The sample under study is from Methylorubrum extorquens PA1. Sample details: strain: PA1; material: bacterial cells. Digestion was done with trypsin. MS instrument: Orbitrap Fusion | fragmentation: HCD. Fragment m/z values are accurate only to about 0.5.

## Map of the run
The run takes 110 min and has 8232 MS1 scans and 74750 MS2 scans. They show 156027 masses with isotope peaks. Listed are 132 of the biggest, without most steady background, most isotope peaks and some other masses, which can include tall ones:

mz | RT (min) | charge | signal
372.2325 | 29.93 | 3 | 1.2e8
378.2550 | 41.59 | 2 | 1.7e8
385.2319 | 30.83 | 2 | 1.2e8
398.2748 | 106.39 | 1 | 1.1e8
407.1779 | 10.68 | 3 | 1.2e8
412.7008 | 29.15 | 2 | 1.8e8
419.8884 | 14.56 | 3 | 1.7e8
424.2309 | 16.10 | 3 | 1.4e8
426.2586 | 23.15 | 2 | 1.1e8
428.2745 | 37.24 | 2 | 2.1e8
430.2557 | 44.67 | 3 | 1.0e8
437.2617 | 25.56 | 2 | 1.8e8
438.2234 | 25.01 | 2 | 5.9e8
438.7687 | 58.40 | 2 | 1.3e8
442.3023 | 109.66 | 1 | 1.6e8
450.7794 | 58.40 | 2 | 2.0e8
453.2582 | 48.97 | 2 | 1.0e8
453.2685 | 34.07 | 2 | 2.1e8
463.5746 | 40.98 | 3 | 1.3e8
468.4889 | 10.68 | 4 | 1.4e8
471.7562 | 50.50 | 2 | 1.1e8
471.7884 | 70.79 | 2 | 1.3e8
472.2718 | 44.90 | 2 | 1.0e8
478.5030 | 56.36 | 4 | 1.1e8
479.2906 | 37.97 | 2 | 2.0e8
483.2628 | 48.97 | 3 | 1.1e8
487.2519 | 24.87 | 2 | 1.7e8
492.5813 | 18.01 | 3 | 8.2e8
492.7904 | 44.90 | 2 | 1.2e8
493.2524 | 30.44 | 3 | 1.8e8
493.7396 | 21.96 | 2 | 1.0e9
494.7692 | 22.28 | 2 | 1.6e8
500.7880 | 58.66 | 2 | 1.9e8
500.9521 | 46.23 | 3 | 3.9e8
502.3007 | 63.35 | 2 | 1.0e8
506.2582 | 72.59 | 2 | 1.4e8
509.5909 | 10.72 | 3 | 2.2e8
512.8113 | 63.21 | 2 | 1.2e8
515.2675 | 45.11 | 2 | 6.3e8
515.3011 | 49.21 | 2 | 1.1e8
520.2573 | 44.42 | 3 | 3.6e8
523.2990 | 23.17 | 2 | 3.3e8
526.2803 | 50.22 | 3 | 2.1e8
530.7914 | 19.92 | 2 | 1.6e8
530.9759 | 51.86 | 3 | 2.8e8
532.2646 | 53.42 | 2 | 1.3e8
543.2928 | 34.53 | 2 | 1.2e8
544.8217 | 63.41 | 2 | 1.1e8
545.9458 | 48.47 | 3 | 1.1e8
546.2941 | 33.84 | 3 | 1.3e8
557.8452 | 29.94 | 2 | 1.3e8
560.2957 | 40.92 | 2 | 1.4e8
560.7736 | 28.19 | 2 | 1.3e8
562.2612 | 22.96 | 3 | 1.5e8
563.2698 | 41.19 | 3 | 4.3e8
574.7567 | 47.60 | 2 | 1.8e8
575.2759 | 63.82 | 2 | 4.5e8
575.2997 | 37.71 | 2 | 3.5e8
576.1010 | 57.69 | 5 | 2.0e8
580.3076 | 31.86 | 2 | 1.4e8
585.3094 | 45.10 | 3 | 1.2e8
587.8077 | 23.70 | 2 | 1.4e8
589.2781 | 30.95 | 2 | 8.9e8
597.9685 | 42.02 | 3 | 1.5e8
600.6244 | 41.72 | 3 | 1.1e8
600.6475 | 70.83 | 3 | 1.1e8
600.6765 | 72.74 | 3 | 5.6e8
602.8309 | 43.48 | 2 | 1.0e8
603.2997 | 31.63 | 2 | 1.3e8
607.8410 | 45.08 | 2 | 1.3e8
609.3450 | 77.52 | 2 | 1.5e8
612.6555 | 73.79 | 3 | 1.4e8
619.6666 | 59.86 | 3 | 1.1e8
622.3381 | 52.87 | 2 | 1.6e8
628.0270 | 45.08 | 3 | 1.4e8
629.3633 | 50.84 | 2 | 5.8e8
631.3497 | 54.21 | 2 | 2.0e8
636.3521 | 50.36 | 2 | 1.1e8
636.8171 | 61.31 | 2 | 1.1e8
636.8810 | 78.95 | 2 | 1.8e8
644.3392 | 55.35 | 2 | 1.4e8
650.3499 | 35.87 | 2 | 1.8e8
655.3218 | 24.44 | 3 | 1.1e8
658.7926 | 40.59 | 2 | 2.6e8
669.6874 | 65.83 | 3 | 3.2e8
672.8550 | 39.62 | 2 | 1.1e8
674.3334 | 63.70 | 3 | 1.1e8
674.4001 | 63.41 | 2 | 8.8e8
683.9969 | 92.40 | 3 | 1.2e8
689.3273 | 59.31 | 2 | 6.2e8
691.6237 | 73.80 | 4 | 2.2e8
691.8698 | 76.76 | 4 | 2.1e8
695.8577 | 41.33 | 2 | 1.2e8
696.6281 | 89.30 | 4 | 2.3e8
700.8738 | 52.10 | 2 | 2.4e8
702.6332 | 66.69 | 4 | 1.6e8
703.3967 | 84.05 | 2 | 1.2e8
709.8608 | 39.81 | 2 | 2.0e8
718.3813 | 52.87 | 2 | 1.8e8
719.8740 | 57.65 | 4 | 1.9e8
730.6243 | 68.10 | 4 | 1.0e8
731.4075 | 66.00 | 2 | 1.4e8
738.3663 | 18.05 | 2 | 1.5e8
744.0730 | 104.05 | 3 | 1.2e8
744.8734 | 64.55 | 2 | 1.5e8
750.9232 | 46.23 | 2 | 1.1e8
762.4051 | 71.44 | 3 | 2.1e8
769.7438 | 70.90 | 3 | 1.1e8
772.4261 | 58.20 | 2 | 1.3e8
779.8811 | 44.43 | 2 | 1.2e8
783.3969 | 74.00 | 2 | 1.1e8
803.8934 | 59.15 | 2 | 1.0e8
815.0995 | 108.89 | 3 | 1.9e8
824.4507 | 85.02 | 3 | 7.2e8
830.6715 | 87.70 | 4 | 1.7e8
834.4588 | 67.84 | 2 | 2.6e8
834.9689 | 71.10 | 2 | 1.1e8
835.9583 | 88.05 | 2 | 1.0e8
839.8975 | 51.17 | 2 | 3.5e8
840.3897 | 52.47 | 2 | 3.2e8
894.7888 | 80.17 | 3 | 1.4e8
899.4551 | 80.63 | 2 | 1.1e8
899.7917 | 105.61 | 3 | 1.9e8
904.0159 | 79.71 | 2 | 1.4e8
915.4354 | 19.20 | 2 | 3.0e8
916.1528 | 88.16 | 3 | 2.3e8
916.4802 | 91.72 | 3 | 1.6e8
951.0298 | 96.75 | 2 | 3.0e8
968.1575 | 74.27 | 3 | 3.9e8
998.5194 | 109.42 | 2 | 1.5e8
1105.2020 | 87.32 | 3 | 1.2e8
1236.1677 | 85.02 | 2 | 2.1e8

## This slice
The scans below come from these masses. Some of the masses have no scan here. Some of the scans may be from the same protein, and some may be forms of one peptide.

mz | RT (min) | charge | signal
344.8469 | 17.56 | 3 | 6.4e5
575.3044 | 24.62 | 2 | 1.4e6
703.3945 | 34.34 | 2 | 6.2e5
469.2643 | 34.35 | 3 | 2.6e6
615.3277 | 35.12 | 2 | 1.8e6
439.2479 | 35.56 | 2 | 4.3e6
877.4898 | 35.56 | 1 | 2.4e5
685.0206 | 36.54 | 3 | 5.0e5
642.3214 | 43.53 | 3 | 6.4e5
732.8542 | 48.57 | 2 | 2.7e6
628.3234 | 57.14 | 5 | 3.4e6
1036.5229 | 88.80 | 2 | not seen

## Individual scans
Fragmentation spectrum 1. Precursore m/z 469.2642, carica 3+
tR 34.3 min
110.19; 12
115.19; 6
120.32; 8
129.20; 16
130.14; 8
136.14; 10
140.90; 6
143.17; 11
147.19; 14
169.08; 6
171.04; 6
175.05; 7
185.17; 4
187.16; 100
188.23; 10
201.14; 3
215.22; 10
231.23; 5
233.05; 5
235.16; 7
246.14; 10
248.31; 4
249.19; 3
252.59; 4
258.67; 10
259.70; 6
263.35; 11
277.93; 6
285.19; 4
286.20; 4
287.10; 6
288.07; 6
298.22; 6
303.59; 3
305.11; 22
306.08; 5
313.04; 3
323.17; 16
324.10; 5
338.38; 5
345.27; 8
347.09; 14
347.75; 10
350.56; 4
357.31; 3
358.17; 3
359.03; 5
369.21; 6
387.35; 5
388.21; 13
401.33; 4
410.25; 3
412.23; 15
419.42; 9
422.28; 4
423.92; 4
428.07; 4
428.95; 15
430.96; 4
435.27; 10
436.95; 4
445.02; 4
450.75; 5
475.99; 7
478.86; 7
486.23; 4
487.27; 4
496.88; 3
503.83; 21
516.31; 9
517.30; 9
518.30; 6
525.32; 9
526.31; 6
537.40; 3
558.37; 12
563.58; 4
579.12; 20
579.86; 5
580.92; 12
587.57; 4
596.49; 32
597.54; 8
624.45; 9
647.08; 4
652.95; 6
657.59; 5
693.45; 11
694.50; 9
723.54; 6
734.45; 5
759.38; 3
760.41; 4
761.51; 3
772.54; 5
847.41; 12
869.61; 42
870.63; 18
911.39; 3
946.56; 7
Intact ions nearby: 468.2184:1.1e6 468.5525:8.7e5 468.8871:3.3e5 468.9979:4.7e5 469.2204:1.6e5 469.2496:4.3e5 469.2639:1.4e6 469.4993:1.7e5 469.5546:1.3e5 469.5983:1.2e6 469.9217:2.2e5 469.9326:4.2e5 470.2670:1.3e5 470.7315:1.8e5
Assigned peaks:
- 147.19: y1 +K
- 246.14: y2 +V
- 345.27: y3 +V
- 772.54: y8
- 869.61: y9 +P
- 435.27: y9^2
- 503.83: y10^2 +H
- 596.49: y12^2 +GQ
- 215.22: b2 +TL
- 537.40: b5 +GQH
- 580.92: b12^2
- 187.16: a2
- 110.19: immonium H
- 870.63: y9 iso1
Interpretation: TLGQHPDGAALVVK
Match probability: 99%
Other contenders: none
From: DNA topoisomerase 1 (TopA, A0A2N9ANU1, Methylorubrum extorquens)

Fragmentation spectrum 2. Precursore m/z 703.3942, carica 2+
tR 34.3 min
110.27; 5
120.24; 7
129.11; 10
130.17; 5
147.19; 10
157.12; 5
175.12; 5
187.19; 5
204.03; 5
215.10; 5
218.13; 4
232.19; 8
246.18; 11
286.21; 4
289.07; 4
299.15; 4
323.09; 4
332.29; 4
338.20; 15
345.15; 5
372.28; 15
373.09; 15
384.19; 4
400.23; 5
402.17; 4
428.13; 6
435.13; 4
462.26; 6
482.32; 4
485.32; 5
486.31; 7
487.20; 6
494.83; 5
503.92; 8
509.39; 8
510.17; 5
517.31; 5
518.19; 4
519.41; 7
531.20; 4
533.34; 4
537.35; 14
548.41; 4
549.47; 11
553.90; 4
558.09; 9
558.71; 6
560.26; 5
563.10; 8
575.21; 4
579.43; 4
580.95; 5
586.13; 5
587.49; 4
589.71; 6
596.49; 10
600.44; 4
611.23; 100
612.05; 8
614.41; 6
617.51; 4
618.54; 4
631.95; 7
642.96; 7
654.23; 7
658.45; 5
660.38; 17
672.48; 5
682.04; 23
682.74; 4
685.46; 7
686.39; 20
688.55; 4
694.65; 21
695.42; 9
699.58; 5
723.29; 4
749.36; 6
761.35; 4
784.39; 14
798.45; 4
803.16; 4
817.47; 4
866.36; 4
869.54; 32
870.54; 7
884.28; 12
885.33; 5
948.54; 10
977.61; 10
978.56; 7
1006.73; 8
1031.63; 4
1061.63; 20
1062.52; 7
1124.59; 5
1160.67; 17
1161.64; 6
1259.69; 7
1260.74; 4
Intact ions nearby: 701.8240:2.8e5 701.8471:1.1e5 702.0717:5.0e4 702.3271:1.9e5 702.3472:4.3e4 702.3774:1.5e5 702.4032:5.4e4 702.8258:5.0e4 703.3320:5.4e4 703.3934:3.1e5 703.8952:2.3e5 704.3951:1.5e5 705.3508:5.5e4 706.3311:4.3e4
The same neutral mass as scan 1, at another charge and at about the same time. Recurring here: scan 1's b5, y1, y2, y9 and y12^2.
Assigned peaks:
- 147.19: y1 +K
- 246.18: y2 +V
- 600.44: y6
- 869.54: y9 +PDG
- 1006.73: y10 +H
- 596.49: y12^2 +GQ
- 400.23: b4
- 537.35: b5 +H
- 749.36: b7 +PD
- 948.54: b10 +GAA
- 1061.63: b11 +L
- 1160.67: b12 +V
- 1259.69: b13 +V
- 129.11: y1-H2O
- 519.41: b5-H2O
- 187.19: a2
- 372.28: a4
- 509.39: a5
- 694.65: parent-H2O^2
- 110.27: immonium H
- 870.54: y9 iso1
- 1062.52: b11 iso1
- 1161.64: b12 iso1
- 1260.74: b13 iso1
Interpretation: TLGQHPDGAALVVK
Match probability: 99%
Other contenders: none
From: DNA topoisomerase 1 (TopA, A0A2N9ANU1, Methylorubrum extorquens)

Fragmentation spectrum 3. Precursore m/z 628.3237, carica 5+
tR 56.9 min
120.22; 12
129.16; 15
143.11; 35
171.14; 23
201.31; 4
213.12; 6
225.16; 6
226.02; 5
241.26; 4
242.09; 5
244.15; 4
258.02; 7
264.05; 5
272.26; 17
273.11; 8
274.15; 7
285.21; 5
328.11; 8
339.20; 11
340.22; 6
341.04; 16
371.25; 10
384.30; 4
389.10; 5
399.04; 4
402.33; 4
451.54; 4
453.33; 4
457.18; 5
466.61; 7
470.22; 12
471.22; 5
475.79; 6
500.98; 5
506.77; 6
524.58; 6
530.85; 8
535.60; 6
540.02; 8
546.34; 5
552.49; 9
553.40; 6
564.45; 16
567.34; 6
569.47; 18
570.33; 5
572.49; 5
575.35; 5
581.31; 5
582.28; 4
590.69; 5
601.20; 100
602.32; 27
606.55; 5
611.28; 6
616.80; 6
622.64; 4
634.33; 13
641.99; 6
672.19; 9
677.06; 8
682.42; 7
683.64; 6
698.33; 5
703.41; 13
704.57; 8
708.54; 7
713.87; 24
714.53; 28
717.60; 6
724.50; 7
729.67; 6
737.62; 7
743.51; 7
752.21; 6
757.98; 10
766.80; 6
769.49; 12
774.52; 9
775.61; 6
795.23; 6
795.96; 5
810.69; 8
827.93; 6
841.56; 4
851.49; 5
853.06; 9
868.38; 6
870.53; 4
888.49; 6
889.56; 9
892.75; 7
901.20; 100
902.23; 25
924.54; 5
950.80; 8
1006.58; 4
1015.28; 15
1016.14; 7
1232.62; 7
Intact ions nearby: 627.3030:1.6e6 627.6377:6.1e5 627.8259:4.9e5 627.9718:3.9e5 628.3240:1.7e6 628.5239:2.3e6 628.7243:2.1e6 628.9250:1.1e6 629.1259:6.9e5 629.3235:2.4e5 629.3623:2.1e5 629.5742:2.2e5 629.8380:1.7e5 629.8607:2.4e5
Assigned peaks: none
Interpretation: unassigned

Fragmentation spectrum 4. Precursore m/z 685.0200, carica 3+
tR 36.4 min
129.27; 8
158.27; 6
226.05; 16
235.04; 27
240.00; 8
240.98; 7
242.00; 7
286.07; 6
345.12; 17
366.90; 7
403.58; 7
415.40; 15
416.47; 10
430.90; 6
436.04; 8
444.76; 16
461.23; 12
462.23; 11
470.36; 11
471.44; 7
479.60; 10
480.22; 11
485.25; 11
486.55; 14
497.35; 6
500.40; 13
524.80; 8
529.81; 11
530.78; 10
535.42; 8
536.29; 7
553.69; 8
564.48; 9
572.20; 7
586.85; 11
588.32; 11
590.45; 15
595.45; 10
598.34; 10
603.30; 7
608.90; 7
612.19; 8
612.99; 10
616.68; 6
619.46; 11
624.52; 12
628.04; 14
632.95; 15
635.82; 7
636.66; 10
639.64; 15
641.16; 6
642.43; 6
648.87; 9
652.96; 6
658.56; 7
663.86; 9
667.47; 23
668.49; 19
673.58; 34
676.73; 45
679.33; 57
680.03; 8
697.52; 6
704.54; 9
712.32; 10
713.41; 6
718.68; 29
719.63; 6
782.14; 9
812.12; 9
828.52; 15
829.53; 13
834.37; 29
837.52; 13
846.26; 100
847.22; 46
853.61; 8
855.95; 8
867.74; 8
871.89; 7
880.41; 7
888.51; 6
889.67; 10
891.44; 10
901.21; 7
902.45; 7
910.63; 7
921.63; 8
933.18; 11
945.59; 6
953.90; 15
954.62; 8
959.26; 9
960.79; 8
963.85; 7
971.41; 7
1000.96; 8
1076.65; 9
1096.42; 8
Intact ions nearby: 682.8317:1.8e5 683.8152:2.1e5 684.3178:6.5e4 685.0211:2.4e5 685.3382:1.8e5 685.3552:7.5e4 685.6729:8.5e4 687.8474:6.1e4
Assigned peaks:
- 461.23: y4
- 590.45: y5 +E
- 564.48: y15^3
- 639.64: y17^3 +PQ
- 235.04: b2 +HP
- 704.54: b6
- 497.35: b9^2 +TTS
- 953.90: b17^2
- 828.52: y7-H2O
- 345.12: b3-H2O
- 888.51: b8-H2O
- 595.45: b11-H2O^2
- 846.26: y15^2 or y7
- 679.33: parent-H2O^3
Interpretation: HPQPPFTTSTLQQEASRK
Match probability: 99%
Other contenders: none
From: DNA topoisomerase 1 (TopA, A0A2N9ANU1, Methylorubrum extorquens)

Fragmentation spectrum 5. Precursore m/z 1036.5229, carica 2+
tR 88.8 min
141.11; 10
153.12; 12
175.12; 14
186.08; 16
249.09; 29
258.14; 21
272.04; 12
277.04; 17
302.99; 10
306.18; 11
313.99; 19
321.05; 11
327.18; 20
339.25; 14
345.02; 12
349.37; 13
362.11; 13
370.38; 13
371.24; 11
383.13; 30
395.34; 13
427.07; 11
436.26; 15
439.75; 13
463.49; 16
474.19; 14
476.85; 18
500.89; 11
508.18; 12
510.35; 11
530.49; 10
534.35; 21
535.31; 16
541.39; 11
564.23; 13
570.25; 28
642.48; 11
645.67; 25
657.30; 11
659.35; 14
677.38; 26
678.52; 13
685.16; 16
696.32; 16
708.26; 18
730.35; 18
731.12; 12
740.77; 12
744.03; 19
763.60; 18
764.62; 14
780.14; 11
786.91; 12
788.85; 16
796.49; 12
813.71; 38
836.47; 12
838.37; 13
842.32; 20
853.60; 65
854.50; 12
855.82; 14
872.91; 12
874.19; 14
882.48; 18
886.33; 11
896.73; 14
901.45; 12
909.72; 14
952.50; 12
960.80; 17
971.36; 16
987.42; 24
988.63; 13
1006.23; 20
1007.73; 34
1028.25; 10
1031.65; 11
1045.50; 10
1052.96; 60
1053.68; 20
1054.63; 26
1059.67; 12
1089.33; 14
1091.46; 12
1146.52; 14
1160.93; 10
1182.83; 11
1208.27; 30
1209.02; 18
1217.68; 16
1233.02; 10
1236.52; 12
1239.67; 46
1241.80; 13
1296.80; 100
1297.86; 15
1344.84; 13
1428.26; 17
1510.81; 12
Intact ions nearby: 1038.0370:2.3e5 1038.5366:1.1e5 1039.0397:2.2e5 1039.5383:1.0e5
Assigned peaks:
- 175.12: y1 +R
- 306.18: y2 +M
- 570.25: y4 +TY
- 796.49: y6 +II
- 853.60: y7 +G
- 952.50: y8 +V
- 1053.68: y9 +T
- 1182.83: y10 +E
- 1239.67: y11 +G
- 1296.80: y12 +G
- 1510.81: y14 +DV
- 277.04: b2 +LY
- 677.38: b6
- 836.47: y7-NH3
- 659.35: b6-H2O
- 249.09: a2
- 534.35: a5
- 678.52: b6 iso1
- 854.50: y7 iso1
- 1297.86: y12 iso1
Interpretation: LYEGVDVGGETVGIITYMR
Match probability: 99%
Other contenders: none
From: DNA topoisomerase 1 (TopA, A0A2N9ANU1, Methylorubrum extorquens)

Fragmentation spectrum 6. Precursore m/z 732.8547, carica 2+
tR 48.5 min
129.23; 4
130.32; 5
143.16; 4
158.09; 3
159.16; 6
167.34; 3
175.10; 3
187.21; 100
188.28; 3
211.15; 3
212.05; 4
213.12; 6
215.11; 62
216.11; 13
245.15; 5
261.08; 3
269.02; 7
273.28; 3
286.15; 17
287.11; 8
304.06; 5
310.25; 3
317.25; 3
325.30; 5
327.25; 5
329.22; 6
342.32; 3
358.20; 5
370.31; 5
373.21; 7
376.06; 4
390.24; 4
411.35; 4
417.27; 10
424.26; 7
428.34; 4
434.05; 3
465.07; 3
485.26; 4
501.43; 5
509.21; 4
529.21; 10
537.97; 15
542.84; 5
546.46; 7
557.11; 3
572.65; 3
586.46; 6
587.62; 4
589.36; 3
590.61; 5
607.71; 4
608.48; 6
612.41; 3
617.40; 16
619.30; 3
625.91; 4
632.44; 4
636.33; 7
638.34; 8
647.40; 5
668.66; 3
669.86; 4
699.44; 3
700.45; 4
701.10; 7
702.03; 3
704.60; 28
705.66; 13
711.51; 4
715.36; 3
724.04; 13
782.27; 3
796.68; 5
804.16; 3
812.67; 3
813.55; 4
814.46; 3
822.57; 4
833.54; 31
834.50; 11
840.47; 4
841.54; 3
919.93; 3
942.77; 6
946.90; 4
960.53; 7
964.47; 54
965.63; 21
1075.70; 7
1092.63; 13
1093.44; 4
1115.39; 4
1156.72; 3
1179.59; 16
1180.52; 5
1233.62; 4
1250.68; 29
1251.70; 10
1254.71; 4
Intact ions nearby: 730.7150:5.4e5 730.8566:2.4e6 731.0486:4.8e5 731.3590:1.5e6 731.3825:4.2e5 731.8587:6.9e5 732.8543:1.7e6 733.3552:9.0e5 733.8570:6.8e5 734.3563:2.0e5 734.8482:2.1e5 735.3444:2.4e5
Assigned peaks:
- 175.10: y1 +R
- 417.27: y3 +LE
- 546.46: y4 +E
- 617.40: y5 +A
- 704.60: y6 +S
- 833.54: y7 +E
- 964.47: y8 +M
- 1092.63: y9 +Q
- 1179.59: y10 +S
- 1250.68: y11 +A
- 215.11: b2 +TI
- 286.15: b3 +A
- 373.21: b4 +S
- 501.43: b5 +Q
- 632.44: b6 +M
- 529.21: y4-NH3
- 537.97: y9-H2O^2
- 1233.62: y11-NH3
- 187.21: a2
- 724.04: parent-H2O^2
- 705.66: y6 iso1
- 834.50: y7 iso1
- 965.63: y8 iso1
- 1093.44: y9 iso1
- 1180.52: y10 iso1
- 1251.70: y11 iso1
Interpretation: TIASQMESAELER
Match probability: 99%
Other contenders: none
From: DNA topoisomerase 1 (TopA, A0A2N9ANU1, Methylorubrum extorquens)

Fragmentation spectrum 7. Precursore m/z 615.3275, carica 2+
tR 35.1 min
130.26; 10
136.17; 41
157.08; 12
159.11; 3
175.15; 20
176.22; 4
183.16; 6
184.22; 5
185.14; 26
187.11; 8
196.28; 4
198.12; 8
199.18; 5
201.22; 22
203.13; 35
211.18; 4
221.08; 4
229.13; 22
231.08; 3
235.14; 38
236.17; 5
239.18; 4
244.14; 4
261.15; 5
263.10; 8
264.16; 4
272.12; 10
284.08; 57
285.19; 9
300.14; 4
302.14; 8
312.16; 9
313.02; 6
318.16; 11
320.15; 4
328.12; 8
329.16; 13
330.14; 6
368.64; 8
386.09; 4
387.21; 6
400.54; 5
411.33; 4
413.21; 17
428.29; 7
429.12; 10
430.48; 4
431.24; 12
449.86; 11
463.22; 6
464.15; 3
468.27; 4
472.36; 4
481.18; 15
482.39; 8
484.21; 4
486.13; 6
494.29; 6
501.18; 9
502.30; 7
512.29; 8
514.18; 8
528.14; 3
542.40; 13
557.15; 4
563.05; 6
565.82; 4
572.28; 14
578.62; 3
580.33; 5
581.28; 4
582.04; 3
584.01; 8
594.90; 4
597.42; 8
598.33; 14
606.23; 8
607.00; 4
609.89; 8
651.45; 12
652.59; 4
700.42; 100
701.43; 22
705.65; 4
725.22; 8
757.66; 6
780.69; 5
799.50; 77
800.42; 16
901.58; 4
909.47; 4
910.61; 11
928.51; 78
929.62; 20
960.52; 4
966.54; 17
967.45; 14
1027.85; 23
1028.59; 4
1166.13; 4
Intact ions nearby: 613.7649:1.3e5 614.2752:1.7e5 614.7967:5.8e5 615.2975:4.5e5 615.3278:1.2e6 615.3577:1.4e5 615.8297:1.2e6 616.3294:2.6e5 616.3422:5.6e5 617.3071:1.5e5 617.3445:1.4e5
Assigned peaks:
- 272.12: y2 +PR
- 329.16: y3 +G
- 428.29: y4 +V
- 542.40: y5 +N
- 700.42: y7 +SA
- 799.50: y8 +V
- 928.51: y9 +E
- 203.13: b2 +TT
- 302.14: b3 +V
- 431.24: b4 +E
- 901.58: b9
- 157.08: y1-H2O
- 312.16: y3-NH3
- 411.33: y4-NH3
- 185.14: b2-H2O
- 284.08: b3-H2O
- 413.21: b4-H2O
- 512.29: b5-H2O
- 175.15: y1 or a2
- 606.23: parent-H2O^2
- 701.43: y7 iso1
- 800.42: y8 iso1
- 929.62: y9 iso1
Interpretation: TTVEVSANVGPR
Match probability: 99%
Other contenders: none
From: DNA topoisomerase 1 (TopA, A0A2N9ANU1, Methylorubrum extorquens)

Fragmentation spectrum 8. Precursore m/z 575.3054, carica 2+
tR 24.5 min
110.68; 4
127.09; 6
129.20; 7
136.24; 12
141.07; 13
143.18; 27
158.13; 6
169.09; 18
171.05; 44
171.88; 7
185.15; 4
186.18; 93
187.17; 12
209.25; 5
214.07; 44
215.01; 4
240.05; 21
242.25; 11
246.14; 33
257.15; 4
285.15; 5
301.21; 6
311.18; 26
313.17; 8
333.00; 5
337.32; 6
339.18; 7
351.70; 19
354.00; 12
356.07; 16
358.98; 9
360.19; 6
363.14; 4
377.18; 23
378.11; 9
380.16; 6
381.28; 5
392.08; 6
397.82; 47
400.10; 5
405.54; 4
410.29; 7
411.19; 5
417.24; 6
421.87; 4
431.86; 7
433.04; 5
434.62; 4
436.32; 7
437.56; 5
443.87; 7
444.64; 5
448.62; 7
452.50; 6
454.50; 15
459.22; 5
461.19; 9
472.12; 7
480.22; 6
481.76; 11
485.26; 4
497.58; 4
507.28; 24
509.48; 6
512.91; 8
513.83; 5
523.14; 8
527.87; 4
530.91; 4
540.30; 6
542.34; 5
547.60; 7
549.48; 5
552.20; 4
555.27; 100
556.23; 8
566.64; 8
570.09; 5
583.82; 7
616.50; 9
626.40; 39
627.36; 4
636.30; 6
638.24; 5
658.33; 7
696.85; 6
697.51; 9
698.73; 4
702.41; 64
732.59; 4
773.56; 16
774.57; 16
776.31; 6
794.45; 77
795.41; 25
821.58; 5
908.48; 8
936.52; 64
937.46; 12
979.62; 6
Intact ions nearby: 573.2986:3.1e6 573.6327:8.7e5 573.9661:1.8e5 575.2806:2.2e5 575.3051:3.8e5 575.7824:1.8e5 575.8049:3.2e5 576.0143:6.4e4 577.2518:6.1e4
Assigned peaks:
- 246.14: y2 +AR
- 555.27: y5 +PPD
- 626.40: y6 +A
- 794.45: y8 +PA
- 397.82: y8^2
- 908.48: y9 +N
- 171.05: b2 +AV
- 242.25: b3 +A
- 356.07: b4 +N
- 339.18: b4-NH3
- 507.28: b6-NH3
- 143.18: a2
- 214.07: a3
- 556.23: y5 iso1
- 627.36: y6 iso1
- 795.41: y8 iso1
Interpretation: AVANPAAPPDAR
Match probability: 99%
Other contenders: none
From: 5-hydroxyisourate hydrolase (Mchl_2064, B7KWU4, Methylorubrum extorquens)

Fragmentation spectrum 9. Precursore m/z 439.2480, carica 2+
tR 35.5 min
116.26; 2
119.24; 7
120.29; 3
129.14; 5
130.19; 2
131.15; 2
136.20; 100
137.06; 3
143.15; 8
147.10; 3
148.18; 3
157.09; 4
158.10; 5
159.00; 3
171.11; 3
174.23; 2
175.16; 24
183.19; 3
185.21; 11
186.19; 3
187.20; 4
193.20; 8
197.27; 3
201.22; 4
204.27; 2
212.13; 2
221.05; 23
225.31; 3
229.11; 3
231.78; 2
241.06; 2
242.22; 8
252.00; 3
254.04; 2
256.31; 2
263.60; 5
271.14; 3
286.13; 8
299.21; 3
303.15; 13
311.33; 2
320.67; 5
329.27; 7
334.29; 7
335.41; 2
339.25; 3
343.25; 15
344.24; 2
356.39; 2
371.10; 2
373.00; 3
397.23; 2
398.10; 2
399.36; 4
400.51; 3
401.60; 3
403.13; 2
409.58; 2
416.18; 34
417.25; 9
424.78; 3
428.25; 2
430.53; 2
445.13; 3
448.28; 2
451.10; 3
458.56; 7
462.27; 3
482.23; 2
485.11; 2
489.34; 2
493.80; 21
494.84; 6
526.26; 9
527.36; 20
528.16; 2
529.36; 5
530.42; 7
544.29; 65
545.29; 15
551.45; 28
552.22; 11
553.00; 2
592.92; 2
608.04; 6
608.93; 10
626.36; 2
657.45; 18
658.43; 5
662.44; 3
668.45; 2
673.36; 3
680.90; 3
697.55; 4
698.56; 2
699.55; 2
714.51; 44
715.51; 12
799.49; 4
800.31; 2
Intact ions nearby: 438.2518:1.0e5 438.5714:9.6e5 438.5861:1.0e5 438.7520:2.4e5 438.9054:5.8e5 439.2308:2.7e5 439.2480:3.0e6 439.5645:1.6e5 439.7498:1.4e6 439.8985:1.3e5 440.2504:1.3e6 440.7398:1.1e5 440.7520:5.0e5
Assigned peaks:
- 175.16: y1 +R
- 303.15: y2 +Q
- 416.18: y3 +I
- 544.29: y4 +Q
- 657.45: y5 +I
- 714.51: y6 +G
- 221.05: b2 +YG
- 334.29: b3 +I
- 462.27: b4 +Q
- 286.13: y2-NH3
- 527.36: y4-NH3
- 193.20: a2
- 417.25: y3 iso1
- 545.29: y4 iso1
- 658.43: y5 iso1
- 715.51: y6 iso1
Interpretation: YGIQIQR
Match probability: 99%
Other contenders: none
From: Large exoprotein involved in heme utilization or adhesion (BK022_13310, A0A1S1P5E8, Methylorubrum extorquens)

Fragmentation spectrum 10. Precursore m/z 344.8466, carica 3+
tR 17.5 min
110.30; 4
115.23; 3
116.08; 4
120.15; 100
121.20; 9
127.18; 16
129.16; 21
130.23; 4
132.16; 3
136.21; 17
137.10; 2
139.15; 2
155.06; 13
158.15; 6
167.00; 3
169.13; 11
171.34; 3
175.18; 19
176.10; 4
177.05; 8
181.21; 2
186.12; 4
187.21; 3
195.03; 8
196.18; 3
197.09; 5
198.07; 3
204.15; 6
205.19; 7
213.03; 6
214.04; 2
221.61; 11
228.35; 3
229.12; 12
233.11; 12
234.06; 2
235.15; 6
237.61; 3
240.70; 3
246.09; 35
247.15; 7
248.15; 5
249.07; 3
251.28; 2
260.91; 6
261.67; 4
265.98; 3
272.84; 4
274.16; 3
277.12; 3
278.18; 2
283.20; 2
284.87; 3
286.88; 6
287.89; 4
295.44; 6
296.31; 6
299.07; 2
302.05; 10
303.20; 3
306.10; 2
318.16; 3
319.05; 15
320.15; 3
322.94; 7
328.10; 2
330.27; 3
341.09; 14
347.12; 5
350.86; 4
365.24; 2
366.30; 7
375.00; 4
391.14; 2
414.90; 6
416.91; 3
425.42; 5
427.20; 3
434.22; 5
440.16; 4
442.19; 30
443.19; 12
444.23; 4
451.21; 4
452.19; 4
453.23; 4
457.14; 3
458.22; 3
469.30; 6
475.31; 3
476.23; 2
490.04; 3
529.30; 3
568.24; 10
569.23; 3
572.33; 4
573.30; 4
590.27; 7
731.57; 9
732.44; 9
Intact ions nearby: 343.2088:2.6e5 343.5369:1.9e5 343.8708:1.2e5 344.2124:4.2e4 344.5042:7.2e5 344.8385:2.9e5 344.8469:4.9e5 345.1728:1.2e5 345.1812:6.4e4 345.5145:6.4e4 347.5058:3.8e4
Assigned peaks:
- 204.15: y2 +GK
- 341.09: y3 +H
- 568.24: y5 +VQ
- 302.05: b3 +FGP
- 233.11: b4^2 +Y
- 177.05: a2
- 120.15: immonium F
- 569.23: y5 iso1
Interpretation: FGPYVQHGK
Match probability: 99%
Other contenders: none
From: DNA topoisomerase 1 (TopA, A0A2N9ANU1, Methylorubrum extorquens)

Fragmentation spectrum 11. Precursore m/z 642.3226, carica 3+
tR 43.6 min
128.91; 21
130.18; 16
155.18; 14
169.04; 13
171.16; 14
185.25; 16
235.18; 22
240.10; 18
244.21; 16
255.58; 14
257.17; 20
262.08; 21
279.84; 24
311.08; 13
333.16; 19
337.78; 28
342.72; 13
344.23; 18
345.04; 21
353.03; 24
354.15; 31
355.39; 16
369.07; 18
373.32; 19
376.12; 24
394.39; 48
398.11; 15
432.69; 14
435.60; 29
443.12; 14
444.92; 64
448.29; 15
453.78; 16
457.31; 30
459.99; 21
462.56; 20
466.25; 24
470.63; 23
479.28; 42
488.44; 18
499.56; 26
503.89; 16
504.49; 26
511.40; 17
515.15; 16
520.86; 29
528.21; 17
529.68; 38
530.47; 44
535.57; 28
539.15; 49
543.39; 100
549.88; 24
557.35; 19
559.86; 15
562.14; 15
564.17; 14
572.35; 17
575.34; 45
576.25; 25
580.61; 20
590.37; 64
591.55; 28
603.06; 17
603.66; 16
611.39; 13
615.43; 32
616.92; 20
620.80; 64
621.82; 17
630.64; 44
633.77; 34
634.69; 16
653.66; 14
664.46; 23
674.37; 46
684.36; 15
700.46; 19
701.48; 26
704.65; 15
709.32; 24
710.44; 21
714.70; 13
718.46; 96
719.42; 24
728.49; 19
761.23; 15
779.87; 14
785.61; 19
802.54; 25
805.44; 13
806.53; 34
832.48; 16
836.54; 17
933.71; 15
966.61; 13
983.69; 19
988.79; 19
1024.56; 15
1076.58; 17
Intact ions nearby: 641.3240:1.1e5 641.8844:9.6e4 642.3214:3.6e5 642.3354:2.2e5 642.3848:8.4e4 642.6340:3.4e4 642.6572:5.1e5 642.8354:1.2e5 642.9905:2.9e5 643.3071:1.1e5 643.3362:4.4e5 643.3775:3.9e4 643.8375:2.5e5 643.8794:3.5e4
Assigned peaks:
- 262.08: y2 +SR
- 333.16: y3 +A
- 590.37: y5 +QE
- 718.46: y6 +Q
- 611.39: y11^2
- 235.18: b2 +HP
- 557.35: b5 +QPP
- 805.44: b7 +FT
- 453.78: b8^2 +T
- 832.48: b15^2
- 444.92: b8-H2O^2
- 591.55: y5 iso1
- 719.42: y6 iso1
Interpretation: HPQPPFTTSTLQQEASR
Match probability: 99%
Other contenders: none
From: DNA topoisomerase 1 (TopA, A0A2N9ANU1, Methylorubrum extorquens)

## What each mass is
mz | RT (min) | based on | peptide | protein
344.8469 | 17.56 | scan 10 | FGPYVQHGK | TopA
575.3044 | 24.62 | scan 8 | AVANPAAPPDAR | 5-hydroxyisourate hydrolase (B7KWU4)
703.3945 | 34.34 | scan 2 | TLGQHPDGAALVVK | TopA
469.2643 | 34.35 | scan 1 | TLGQHPDGAALVVK | TopA
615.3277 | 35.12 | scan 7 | TTVEVSANVGPR | TopA
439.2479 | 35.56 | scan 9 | YGIQIQR | Large exoprotein involved in heme utilization or adhesion (A0A1S1P5E8)
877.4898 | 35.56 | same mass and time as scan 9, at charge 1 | YGIQIQR | Large exoprotein involved in heme utilization or adhesion (A0A1S1P5E8)
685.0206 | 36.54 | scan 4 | HPQPPFTTSTLQQEASRK | TopA
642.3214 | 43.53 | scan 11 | HPQPPFTTSTLQQEASR | TopA
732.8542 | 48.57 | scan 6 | TIASQMESAELER | TopA
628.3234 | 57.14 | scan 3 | not assigned | -
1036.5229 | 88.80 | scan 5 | LYEGVDVGGETVGIITYMR | TopA

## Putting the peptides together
- Scans 1, 2, 4, 5, 6, 7, 10 and 11: 7 peptides of DNA topoisomerase 1 (TopA, A0A2N9ANU1, Methylorubrum extorquens). These scans cover residues 255-272, 287-305, 384-408, 742-750 and 792-805 of its 910 residues.